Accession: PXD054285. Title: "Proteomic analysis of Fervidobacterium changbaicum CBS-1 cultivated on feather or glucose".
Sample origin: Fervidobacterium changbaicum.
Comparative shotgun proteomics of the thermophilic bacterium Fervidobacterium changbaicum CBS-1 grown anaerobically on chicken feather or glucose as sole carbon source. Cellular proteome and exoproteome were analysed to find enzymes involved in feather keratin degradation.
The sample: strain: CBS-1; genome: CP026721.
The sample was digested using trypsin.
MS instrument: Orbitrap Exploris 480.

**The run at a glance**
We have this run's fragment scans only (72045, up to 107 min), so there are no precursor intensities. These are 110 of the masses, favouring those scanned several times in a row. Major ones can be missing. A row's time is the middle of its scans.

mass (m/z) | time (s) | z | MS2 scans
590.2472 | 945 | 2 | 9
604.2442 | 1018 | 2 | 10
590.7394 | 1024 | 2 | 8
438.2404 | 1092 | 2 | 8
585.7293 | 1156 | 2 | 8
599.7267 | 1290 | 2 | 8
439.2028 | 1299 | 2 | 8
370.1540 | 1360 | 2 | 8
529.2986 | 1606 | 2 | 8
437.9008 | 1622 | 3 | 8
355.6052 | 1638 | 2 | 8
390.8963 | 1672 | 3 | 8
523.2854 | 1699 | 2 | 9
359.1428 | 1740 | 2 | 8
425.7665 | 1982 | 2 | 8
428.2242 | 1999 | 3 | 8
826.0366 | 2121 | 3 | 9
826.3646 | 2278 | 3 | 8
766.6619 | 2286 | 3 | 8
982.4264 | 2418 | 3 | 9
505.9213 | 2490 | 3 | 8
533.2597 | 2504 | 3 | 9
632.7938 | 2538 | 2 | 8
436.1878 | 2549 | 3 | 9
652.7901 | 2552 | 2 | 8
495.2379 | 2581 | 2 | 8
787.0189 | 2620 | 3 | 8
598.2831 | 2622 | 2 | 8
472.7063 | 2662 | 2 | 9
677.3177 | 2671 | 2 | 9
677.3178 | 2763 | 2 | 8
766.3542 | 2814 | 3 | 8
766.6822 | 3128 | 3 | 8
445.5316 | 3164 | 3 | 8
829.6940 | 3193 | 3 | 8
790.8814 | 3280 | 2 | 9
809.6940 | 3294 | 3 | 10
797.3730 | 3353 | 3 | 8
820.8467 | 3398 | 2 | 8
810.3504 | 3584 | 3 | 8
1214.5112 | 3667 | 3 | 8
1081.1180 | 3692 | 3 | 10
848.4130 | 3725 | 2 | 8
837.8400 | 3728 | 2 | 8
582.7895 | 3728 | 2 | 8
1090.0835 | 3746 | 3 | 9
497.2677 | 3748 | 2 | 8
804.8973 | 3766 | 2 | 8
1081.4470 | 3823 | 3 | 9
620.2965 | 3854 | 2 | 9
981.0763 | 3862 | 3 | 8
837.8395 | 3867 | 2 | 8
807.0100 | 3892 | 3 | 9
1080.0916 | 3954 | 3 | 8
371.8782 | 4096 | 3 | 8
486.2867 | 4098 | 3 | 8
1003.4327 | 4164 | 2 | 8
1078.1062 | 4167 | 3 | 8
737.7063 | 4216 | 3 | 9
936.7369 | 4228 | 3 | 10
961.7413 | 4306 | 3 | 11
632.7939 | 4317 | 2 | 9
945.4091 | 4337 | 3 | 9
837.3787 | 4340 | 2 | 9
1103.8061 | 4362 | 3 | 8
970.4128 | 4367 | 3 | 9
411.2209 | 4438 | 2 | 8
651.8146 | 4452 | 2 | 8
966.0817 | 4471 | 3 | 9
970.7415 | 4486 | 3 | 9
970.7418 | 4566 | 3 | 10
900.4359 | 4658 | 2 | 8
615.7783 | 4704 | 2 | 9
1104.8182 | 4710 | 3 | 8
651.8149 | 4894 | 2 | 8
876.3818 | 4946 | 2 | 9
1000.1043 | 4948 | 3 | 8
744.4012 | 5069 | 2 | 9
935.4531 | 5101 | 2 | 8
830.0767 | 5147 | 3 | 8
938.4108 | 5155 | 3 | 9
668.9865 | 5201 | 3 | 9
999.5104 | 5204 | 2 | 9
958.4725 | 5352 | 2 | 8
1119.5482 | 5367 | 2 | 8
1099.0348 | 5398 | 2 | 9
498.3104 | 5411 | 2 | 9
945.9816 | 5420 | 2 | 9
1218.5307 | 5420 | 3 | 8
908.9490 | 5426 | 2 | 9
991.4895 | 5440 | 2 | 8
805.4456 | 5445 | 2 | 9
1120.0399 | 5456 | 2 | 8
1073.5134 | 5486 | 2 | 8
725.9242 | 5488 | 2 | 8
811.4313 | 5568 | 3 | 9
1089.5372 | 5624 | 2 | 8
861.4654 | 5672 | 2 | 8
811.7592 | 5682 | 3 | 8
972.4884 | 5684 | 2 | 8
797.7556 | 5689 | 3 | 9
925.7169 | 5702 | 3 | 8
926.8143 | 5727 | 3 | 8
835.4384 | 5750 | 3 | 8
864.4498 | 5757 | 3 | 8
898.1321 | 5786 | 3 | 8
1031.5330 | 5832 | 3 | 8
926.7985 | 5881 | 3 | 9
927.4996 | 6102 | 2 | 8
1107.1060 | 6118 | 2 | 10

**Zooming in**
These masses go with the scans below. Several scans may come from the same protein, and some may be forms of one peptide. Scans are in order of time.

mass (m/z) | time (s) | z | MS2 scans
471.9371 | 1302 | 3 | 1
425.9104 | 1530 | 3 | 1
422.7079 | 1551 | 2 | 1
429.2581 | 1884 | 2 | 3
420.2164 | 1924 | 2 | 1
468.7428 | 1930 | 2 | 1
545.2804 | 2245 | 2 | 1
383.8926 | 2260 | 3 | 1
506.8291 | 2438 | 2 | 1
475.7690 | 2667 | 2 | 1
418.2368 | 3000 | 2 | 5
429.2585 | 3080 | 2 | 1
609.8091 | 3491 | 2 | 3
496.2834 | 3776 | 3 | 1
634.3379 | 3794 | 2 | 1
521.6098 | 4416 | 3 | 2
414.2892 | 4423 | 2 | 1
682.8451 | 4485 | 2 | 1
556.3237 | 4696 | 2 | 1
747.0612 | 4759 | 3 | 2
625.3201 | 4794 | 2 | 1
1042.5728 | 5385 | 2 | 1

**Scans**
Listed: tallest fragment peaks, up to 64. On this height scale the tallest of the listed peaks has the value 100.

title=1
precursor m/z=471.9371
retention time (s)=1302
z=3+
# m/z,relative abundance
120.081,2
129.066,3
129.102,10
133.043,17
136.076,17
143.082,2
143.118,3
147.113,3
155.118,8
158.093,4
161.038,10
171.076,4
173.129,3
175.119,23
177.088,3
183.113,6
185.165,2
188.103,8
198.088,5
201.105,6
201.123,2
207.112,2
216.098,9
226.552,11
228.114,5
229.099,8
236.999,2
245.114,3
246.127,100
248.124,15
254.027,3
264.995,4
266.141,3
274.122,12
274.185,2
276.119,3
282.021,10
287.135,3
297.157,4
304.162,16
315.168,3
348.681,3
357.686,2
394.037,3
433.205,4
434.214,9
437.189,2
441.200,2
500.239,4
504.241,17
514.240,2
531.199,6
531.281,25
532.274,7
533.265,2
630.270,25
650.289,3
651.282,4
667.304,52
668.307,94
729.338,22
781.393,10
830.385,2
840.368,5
Peak assignments: y1-H2O = 129.102 | y1 = 147.113 | b6-H2O++ = 348.681 | b6++ = 357.686 | b4 = 500.239
Shortlist:
1. HPQHLTVLVQNK	fairly confident

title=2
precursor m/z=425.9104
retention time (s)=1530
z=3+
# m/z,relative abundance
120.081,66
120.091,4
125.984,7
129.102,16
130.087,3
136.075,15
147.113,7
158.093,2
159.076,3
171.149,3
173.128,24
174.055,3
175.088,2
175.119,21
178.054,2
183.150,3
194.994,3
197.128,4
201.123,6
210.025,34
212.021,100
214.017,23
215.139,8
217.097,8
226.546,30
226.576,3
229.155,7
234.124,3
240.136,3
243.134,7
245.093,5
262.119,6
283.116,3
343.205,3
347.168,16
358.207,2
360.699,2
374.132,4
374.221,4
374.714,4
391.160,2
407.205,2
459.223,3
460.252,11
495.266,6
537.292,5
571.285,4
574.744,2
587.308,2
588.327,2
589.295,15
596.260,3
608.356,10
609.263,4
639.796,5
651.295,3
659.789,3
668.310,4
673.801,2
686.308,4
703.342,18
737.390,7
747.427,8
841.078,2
Peak assignments: no assignments
Shortlist: unassigned

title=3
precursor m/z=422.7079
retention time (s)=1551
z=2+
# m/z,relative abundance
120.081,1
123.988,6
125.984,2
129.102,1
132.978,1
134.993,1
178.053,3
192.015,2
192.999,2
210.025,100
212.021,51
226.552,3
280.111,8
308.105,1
Peak assignments: no assignments
Shortlist: unidentified

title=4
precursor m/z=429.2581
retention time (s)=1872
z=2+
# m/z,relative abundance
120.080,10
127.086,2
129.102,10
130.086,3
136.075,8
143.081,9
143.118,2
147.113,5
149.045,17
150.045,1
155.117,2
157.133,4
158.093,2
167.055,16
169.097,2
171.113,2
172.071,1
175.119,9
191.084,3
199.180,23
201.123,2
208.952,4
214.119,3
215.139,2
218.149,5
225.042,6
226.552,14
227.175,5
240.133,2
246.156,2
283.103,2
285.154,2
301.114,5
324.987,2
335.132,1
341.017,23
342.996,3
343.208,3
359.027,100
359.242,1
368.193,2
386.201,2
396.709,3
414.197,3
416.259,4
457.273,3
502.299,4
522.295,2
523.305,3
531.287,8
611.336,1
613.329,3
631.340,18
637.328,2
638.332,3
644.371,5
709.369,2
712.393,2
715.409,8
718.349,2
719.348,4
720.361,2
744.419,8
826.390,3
Peak assignments: y1-H2O = 129.102 | y1-NH3 = 130.086 | y1 = 147.113 | a2 = 199.180 | y2-NH3 = 201.123 | y2 = 218.149 | b2 = 227.175 | y5 = 502.299 | y6-H2O = 613.329 | y6 = 631.340 | y7 = 744.419
Shortlist:
1. LLEGNIAK	fairly confident
Probable co-eluting peptide: AAAIDQLR (2+), giving b2 = 143.081 | y1 = 175.119 | b3 = 214.119 | y3 = 416.259 | y4 = 531.287 | y5 = 644.371 | y6 = 715.409

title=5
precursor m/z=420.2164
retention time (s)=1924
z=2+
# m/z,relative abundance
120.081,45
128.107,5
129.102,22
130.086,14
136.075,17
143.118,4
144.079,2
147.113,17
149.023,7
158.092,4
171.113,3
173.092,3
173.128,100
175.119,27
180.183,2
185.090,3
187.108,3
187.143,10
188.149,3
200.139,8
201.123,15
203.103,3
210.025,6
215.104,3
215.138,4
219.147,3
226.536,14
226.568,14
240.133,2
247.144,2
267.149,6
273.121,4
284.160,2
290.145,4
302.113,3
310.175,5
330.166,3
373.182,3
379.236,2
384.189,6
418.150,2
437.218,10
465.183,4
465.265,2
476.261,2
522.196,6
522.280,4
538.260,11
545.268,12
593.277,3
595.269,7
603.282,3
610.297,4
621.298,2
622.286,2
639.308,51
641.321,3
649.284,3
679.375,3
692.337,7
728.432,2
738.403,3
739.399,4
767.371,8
Peak assignments: immonium F = 120.081 | y1-NH3 = 158.092 | a2 = 173.128 | y1 = 175.119 | internal-TT-H2O = 185.090 | internal-IT-CO = 187.143 | internal-IT-CO isotope = 188.149 | b2 = 201.123 | internal-TT = 203.103 | internal-IT = 215.138 | y2-NH3 = 273.121 | b3-H2O = 284.160 | y2 = 290.145 | y3 = 437.218 | y4 = 538.260 | y5-H2O = 621.298 | y5-NH3 = 622.286 | y5 = 639.308
Shortlist:
1. SITTFDR	fairly confident

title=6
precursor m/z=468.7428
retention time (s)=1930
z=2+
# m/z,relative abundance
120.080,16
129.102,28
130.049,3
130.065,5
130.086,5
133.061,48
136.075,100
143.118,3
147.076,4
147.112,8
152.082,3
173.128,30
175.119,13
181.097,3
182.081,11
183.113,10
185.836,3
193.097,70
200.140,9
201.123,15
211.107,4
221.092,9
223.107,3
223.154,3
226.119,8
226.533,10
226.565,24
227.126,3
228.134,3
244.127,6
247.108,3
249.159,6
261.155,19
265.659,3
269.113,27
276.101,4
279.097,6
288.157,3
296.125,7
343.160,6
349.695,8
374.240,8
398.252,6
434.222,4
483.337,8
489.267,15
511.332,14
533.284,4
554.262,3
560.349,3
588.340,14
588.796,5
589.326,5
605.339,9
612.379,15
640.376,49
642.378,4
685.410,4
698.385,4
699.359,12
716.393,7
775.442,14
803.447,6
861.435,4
Peak assignments: y1-H2O = 129.102 | y1-NH3 = 130.086 | immonium Y = 136.075 | y1 = 147.112 | a2 = 193.097 | b2 = 221.092 | y2-NH3 = 244.127 | y2 = 261.155 | internal-QVD = 343.160 | y6-H2O++ = 349.695 | y3 = 374.240 | y4 = 489.267 | y5 = 588.340 | y6-H2O = 698.385 | y6-NH3 = 699.359 | y6 = 716.393 | y7-H2O = 861.435
Shortlist:
1. GYQVDLNK	confident

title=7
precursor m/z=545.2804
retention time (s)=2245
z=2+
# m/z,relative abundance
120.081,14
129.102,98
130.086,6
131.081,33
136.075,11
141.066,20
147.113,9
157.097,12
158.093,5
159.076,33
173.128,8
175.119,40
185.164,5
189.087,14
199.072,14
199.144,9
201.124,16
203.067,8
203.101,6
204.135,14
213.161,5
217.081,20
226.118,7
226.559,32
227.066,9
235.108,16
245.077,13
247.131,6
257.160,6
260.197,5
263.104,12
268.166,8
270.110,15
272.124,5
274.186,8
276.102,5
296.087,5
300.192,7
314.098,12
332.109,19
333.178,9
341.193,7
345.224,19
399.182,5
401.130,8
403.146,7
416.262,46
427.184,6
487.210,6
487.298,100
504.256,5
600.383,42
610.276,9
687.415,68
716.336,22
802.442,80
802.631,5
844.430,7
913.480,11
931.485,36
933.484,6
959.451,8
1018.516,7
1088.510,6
Peak assignments: a2 = 131.081 | b2-H2O = 141.066 | y1-NH3 = 158.093 | b2 = 159.076 | internal-SL-CO = 173.128 | y1 = 175.119 | internal-SE-CO = 189.087 | internal-SE-H2O = 199.072 | internal-SL = 201.124 | internal-DS = 203.067 | internal-SE = 217.081 | internal-ED-H2O = 227.066 | internal-ED = 245.077 | y2-NH3 = 257.160 | b3-H2O = 270.110 | y2 = 274.186 | internal-SED-H2O = 314.098 | internal-SED = 332.109 | y3 = 345.224 | b4 = 403.146 | y4 = 416.262 | y5 = 487.298 | y6 = 600.383 | y7 = 687.415 | y8 = 802.442 | y9-H2O = 913.480 | y9 = 931.485 | y10 = 1018.516
Shortlist:
1. ASEDSLAAAVR	confident

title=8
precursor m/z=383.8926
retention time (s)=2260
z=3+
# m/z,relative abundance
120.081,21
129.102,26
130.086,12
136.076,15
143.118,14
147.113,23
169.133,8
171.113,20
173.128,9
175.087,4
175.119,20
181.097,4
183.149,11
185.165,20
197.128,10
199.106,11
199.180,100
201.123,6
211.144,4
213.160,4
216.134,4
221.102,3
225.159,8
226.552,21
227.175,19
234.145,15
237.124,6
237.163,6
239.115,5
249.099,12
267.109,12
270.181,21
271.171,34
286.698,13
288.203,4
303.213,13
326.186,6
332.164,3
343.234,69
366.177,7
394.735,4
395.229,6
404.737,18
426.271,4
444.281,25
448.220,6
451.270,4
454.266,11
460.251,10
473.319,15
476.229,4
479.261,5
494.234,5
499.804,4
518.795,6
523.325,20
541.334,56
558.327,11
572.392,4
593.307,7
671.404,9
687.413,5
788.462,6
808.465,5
Peak assignments: y1-H2O = 129.102 | y1-NH3 = 130.086 | y1 = 147.113 | a2 = 185.165 | b2 = 213.160 | y2-H2O = 216.134 | y2 = 234.145 | y7++ = 404.737 | y4-H2O = 426.271 | y4 = 444.281 | y8-H2O++ = 460.251 | b4 = 479.261 | y9++ = 518.795 | y5 = 558.327 | y6 = 671.404 | y7 = 808.465
Shortlist:
1. LVEHINPLSK	confident

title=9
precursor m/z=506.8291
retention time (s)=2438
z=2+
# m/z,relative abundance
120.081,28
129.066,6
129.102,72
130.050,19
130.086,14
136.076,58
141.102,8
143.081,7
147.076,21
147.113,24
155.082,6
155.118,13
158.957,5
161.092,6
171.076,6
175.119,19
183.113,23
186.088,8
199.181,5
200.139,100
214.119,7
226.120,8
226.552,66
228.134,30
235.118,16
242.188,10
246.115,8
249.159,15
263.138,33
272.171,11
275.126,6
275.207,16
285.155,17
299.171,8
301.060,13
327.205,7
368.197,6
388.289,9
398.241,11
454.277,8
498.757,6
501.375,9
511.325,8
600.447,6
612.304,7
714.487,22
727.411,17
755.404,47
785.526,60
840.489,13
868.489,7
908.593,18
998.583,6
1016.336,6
Peak assignments: y1-H2O = 129.102 | y1-NH3 = 130.086 | y1 = 147.113 | a2 = 200.139 | b2 = 228.134 | y2 = 275.207 | internal-ANV = 285.155 | b3 = 299.171 | internal-NVL = 327.205 | y3 = 388.289 | internal-LANV = 398.241 | y4 = 501.375 | y5 = 600.447 | y6 = 714.487 | y7 = 785.526
Shortlist:
1. NLANVLIKK	confident

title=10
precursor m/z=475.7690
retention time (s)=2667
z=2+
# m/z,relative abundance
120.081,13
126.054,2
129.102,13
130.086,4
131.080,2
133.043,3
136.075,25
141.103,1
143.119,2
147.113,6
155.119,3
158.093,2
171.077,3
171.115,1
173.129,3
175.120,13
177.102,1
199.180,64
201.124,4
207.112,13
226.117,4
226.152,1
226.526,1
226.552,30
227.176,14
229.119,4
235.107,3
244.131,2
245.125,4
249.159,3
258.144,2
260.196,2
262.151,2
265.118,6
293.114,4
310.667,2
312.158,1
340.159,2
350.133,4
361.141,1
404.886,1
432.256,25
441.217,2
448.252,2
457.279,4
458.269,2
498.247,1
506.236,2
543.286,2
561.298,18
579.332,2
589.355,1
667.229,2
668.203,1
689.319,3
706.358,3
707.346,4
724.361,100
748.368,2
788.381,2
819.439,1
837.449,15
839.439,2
Peak assignments: immonium Y = 136.075 | internal-GL-CO = 143.119 | y1-NH3 = 158.093 | internal-GL = 171.115 | internal-LS-CO = 173.129 | y1 = 175.120 | a2 = 199.180 | internal-LS = 201.124 | b2 = 227.176 | y2-NH3 = 245.125 | internal-GLS = 258.144 | y2 = 262.151 | internal-YE-CO = 265.118 | internal-YE = 293.114 | internal-YEG = 350.133 | y4 = 432.256 | y5-H2O = 543.286 | y5 = 561.298 | y6-H2O = 706.358 | y6-NH3 = 707.346 | y6 = 724.361 | y7-H2O = 819.439 | y7 = 837.449
Shortlist:
1. IIYEGLSR	fairly confident

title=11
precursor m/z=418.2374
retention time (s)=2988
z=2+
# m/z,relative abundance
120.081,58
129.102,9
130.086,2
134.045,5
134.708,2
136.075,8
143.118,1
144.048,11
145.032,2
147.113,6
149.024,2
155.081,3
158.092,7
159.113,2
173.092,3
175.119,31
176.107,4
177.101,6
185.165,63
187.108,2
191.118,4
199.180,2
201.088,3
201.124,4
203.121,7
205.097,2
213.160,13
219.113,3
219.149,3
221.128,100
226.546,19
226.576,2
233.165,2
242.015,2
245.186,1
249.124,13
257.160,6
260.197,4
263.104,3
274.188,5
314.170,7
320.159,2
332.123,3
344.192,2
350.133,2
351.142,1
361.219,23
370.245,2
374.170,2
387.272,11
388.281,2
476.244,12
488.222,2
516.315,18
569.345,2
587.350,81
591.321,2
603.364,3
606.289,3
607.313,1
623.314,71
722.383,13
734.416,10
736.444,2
Peak assignments: immonium F = 120.081 | y1-NH3 = 158.092 | internal-AE-CO = 173.092 | y1 = 175.119 | internal-LV-CO = 185.165 | internal-FA-CO = 191.118 | internal-AE = 201.088 | internal-LV = 213.160 | internal-FA = 219.113 | a2 = 221.128 | b2 = 249.124 | y2-NH3 = 257.160 | y2 = 274.188 | internal-AEL = 314.170 | b3 = 320.159 | y3-NH3 = 370.245 | y3 = 387.272 | y4 = 516.315 | y5-H2O = 569.345 | y5 = 587.350 | y6 = 734.416
Shortlist:
1. TFAELVR	fairly confident

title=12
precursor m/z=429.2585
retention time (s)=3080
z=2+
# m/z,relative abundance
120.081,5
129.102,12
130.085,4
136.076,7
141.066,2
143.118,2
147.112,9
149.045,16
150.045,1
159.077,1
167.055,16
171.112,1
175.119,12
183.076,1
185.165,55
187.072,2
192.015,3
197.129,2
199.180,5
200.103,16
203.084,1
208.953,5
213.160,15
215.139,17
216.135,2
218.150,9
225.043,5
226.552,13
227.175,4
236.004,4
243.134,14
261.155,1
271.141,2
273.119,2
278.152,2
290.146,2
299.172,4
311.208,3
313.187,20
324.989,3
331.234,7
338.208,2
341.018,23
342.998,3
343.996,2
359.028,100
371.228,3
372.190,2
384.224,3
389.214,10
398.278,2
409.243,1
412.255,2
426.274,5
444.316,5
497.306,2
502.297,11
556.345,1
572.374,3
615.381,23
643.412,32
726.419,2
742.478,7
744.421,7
The same precursor as scan 4, but 20 min later. Recurring here: that scan's b2, y1, y2, y5 and y7.
Peak assignments: y1-H2O = 129.102 | y1-NH3 = 130.085 | y1 = 147.112 | a2 = 199.180 | y2 = 218.150 | b2 = 227.175 | y3 = 331.234 | b3-H2O = 338.208 | y5 = 502.297 | y7-H2O = 726.419 | y7 = 744.421
Shortlist:
1. LLEGNIAK	fairly confident
Probable co-eluting peptide: LVAQLLAK (2+), giving b2 = 213.160 | b4 = 412.255 | y4 = 444.316 | y5 = 572.374 | y6 = 643.412 | y7 = 742.478

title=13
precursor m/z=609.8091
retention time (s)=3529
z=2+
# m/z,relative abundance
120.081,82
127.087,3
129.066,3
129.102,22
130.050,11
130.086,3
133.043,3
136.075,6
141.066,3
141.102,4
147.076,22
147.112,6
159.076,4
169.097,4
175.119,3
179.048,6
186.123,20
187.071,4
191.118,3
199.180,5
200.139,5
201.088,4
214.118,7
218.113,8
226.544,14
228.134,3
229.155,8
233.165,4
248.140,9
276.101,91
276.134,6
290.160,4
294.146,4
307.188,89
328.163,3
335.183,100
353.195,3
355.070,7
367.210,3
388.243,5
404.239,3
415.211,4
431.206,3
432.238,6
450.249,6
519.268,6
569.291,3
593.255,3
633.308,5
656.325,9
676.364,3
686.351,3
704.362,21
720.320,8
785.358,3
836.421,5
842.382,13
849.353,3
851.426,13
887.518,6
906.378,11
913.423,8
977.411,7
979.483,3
Peak assignments: no assignments
Shortlist: unknown

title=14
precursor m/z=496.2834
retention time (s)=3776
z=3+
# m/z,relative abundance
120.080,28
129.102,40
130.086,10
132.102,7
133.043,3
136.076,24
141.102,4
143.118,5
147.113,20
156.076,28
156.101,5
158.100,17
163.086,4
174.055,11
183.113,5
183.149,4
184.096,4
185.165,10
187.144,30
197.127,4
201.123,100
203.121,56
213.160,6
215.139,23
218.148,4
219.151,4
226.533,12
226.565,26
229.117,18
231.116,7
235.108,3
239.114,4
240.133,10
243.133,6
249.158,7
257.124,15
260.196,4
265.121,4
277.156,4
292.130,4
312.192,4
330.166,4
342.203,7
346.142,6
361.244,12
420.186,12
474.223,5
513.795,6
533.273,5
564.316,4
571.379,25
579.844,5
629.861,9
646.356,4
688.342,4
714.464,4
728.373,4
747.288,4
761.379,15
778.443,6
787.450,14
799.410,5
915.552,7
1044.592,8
Peak assignments: y1-H2O = 129.102 | y1-NH3 = 130.086 | y1 = 147.113 | a2 = 201.123 | b2 = 229.117 | y2 = 260.196 | internal-PIT = 312.192 | b3 = 330.166 | y3 = 361.244 | y9-H2O++ = 513.795 | y5 = 571.379 | y11++ = 629.861 | y7 = 787.450 | y8 = 915.552 | y9 = 1044.592
Shortlist:
1. DLTLEKTDPITLK	confident

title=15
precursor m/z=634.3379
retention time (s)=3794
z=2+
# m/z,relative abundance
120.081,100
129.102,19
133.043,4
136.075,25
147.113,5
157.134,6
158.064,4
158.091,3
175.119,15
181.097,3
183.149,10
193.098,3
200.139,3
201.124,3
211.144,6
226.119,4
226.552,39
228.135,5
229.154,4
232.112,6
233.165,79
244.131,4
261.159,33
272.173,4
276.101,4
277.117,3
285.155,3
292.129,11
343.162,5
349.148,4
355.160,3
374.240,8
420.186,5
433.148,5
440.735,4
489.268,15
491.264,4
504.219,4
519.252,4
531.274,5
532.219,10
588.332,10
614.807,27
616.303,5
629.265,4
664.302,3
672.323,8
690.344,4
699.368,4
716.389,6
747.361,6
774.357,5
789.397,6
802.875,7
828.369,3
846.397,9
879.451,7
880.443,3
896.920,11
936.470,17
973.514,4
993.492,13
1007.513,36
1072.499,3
Relative to scan 6, the neutral mass is about 331.19 Da heavier. Shared peaks include scan 6's y1, y3, y4, y5 and y6.
Peak assignments: immonium F = 120.081 | y1-H2O = 129.102 | immonium Y = 136.075 | y1 = 147.113 | internal-QV-CO = 200.139 | internal-QV = 228.135 | a2 = 233.165 | y2-NH3 = 244.131 | b2 = 261.159 | internal-YQ = 292.129 | internal-QVD = 343.162 | internal-GYQ = 349.148 | y3 = 374.240 | internal-AGYQ = 420.186 | y4 = 489.268 | y5 = 588.332 | y6-NH3 = 699.368 | y6 = 716.389 | y7 = 879.451 | y8 = 936.470 | b9 = 1007.513
Shortlist:
1. FLAGYQVDLNK	confident

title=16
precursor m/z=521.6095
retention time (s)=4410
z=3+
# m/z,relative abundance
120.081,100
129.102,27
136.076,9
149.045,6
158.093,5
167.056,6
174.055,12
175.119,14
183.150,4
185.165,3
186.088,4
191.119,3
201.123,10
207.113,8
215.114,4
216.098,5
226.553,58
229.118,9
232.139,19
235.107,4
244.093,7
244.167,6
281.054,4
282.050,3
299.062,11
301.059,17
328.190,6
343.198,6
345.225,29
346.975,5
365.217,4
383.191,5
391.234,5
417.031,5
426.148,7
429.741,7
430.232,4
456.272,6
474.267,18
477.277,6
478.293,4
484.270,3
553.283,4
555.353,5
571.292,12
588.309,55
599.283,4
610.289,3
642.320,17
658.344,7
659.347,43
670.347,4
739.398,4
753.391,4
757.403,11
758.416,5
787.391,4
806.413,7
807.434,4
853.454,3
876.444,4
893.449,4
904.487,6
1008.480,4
Peak assignments: immonium F = 120.081 | y1-NH3 = 158.093 | y1 = 175.119 | internal-AN = 186.088 | internal-DL-CO = 201.123 | internal-SF-CO = 207.113 | y2-NH3 = 215.114 | internal-NE-CO = 216.098 | internal-DL = 229.118 | y2 = 232.139 | internal-SF = 235.107 | internal-NE = 244.093 | b3 = 343.198 | y3 = 345.225 | y4 = 474.267 | b5 = 555.353 | y5 = 588.309 | y6-NH3 = 642.320 | y6 = 659.347 | b7-H2O = 739.398 | b7 = 757.403 | y7 = 806.413 | y8 = 893.449 | b8 = 904.487 | y9 = 1008.480
Shortlist:
1. VKDLVDSFANELGR	confident

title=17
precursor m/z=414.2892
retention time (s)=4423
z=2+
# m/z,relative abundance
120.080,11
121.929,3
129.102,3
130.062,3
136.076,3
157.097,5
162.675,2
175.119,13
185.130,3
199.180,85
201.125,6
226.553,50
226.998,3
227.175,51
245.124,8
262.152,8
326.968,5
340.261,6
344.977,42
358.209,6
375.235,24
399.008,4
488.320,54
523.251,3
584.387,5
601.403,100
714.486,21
Peak assignments: y1 = 175.119 | a2 = 199.180 | internal-LS = 201.125 | b2 = 227.175 | y2-NH3 = 245.124 | y2 = 262.152 | b3 = 340.261 | y3-NH3 = 358.209 | y3 = 375.235 | y4 = 488.320 | y5 = 601.403 | y6 = 714.486
Shortlist:
1. LLILLSR	leaning
2. IILILSR	doubtful
The sequence fits with Ile and with Leu.

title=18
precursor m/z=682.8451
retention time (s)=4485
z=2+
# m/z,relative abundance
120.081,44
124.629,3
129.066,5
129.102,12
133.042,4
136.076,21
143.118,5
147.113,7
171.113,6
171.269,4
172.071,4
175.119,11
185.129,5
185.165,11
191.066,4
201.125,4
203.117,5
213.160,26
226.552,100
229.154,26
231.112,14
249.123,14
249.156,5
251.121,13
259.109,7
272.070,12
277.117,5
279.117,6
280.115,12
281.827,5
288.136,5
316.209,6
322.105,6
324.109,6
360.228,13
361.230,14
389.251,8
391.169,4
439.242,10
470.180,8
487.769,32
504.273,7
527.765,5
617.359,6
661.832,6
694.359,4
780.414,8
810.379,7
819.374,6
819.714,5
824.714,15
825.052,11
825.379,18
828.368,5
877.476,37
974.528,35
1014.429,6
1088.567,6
Peak assignments: immonium F = 120.081 | immonium Y = 136.076 | y1 = 175.119 | a2 = 249.123 | b2-H2O = 259.109 | b2 = 277.117 | y3 = 389.251 | y7++ = 439.242 | y8++ = 487.769 | y4 = 504.273 | y5 = 617.359 | y6 = 780.414 | y7 = 877.476 | y8 = 974.528 | y9 = 1088.567
Shortlist:
1. EFNPPYIDTLR	confident

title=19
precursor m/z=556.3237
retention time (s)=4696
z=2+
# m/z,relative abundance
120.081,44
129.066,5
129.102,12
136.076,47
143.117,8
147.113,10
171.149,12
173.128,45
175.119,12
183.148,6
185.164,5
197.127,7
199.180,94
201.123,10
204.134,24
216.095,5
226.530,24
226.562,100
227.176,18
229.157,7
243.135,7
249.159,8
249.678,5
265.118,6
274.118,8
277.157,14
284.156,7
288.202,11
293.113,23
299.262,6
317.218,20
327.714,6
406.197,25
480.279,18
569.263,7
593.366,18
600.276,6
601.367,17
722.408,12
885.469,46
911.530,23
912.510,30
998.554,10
Peak assignments: y1-H2O = 129.102 | immonium Y = 136.076 | y1 = 147.113 | a2 = 199.180 | y2 = 204.134 | b2 = 227.176 | y3 = 317.218 | internal-IYE = 406.197 | y4 = 480.279 | internal-YELY = 569.263 | y5 = 593.366 | y6 = 722.408 | y7 = 885.469 | y8 = 998.554
Shortlist:
1. LIYELYLGK	confident

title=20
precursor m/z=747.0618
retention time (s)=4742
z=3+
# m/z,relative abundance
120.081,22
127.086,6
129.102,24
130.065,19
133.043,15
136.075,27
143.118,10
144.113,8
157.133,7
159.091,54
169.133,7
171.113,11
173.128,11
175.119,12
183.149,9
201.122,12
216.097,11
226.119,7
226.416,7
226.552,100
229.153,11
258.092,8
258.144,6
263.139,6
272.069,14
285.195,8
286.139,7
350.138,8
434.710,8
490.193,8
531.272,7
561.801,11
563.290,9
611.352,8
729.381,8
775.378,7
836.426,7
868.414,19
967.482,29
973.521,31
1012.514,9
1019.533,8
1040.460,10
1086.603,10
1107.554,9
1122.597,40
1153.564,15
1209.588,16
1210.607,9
Peak assignments: y1-H2O = 129.102 | immonium W = 159.091 | a2 = 173.128 | b2 = 201.122 | b3 = 258.144 | b9++ = 434.710 | b9 = 868.414 | b10 = 967.482 | y9 = 973.521 | y10 = 1086.603 | b11 = 1153.564
Shortlist:
1. ISGLSHGTDVWLGNAQTLIEK	fairly confident

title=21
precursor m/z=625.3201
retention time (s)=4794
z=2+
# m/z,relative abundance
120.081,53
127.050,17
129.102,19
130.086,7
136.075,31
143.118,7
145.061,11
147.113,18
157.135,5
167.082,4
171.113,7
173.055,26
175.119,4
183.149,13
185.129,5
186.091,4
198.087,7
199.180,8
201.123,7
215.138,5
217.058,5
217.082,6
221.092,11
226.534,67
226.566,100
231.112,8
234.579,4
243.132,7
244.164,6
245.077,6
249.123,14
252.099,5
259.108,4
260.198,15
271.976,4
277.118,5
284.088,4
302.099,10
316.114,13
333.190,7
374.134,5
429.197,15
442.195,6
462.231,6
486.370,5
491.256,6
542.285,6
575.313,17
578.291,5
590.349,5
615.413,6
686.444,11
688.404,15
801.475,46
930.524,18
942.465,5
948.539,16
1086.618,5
Peak assignments: immonium F = 120.081 | y1-H2O = 129.102 | y1-NH3 = 130.086 | a2 = 145.061 | y1 = 147.113 | b2 = 173.055 | y2 = 260.198 | b3-H2O = 284.088 | b3 = 302.099 | internal-DAE = 316.114 | internal-DAEL = 429.197 | y4 = 486.370 | y5 = 615.413 | y6 = 686.444 | y7 = 801.475 | y8-H2O = 930.524 | y8 = 948.539
Shortlist:
1. GDEFDAELILK	confident

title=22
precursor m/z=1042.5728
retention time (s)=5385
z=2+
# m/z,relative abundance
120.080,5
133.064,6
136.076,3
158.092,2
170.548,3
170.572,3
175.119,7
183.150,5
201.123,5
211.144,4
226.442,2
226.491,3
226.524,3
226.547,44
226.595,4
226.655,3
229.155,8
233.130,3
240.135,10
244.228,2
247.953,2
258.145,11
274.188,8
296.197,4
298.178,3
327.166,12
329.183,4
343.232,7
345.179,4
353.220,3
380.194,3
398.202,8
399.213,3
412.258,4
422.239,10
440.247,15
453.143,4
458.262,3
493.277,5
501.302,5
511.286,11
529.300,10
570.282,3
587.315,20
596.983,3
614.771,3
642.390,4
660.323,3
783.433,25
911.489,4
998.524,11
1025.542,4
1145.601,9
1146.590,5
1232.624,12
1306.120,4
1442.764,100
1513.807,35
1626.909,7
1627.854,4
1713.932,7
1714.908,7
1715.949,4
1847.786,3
Peak assignments: immonium F = 120.080 | y1-NH3 = 158.092 | y1 = 175.119 | internal-PI-CO = 183.150 | b2 = 201.123 | internal-PI = 211.144 | b3-H2O = 240.135 | b3 = 258.145 | y2 = 274.188 | internal-PIS = 298.178 | internal-SGIS = 345.179 | b4-H2O = 353.220 | internal-QPVP = 422.239 | b5-H2O = 440.247 | b5 = 458.262 | y5-NH3 = 570.282 | y5 = 587.315 | b7 = 642.390 | y7 = 783.433 | y8 = 911.489 | y9 = 998.524 | y10 = 1145.601 | y11 = 1232.624 | y13 = 1442.764 | y14 = 1513.807 | y15 = 1626.909 | y16 = 1713.932
Shortlist:
1. ISGISIAPISFSQPVPSEVR	confident

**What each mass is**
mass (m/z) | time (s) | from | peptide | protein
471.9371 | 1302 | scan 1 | HPQHLTVLVQNK | polC
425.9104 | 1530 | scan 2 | unassigned | -
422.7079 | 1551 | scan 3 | unassigned | -
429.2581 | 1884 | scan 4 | LLEGNIAK | Uncharacterized protein (A0ABX5QU98)
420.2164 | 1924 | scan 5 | SITTFDR | polC
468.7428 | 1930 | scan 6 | GYQVDLNK | Uncharacterized protein (A0ABX5QU98)
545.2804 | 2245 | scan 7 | ASEDSLAAAVR | Uncharacterized protein (A0ABX5QU98)
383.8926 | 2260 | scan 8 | LVEHINPLSK | polC
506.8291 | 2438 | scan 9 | NLANVLIKK | Uncharacterized protein (A0ABX5QSU5)
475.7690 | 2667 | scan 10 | IIYEGLSR | Uncharacterized protein (A0ABX5QU98)
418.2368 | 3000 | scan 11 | TFAELVR | polC
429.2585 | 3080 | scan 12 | LLEGNIAK | Uncharacterized protein (A0ABX5QU98)
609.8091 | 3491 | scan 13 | unassigned | -
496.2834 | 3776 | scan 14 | DLTLEKTDPITLK | Uncharacterized protein (A0ABX5QSU5)
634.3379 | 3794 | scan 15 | FLAGYQVDLNK | Uncharacterized protein (A0ABX5QU98)
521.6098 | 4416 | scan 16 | VKDLVDSFANELGR | Uncharacterized protein (A0ABX5QSU5)
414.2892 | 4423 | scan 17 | LLILLSR (I or L uncertain) | Uncharacterized protein (A0ABX5QU98)
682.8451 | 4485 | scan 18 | EFNPPYIDTLR | polC
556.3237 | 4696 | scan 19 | LIYELYLGK | Uncharacterized protein (A0ABX5QU98)
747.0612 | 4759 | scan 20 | ISGLSHGTDVWLGNAQTLIEK | polC
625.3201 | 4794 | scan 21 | GDEFDAELILK | polC
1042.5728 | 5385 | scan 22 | ISGISIAPISFSQPVPSEVR | Uncharacterized protein (A0ABX5QSU5)

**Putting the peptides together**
- Scans 1, 5, 8, 11, 18, 20 and 21: 7 peptides of DNA polymerase III PolC-type (polC, A0ABX5QSN0). These scans cover residues 489-499, 553-559, 563-584, 1125-1152 and 1257-1267 of its 1394 residues.
- Scans 4, 6, 7, 10, 12, 15, 17 and 19: 7 peptides of Uncharacterized protein (CBS1_10110, A0ABX5QU98). These scans cover residues 104-119, 184-190, 197-216 and 275-285 of its 398 residues.
- Scans 9, 14, 16 and 22: 4 peptides of Uncharacterized protein (CBS1_07090, A0ABX5QSU5). These scans cover residues 51-77, 216-224 and 475-494 of its 834 residues.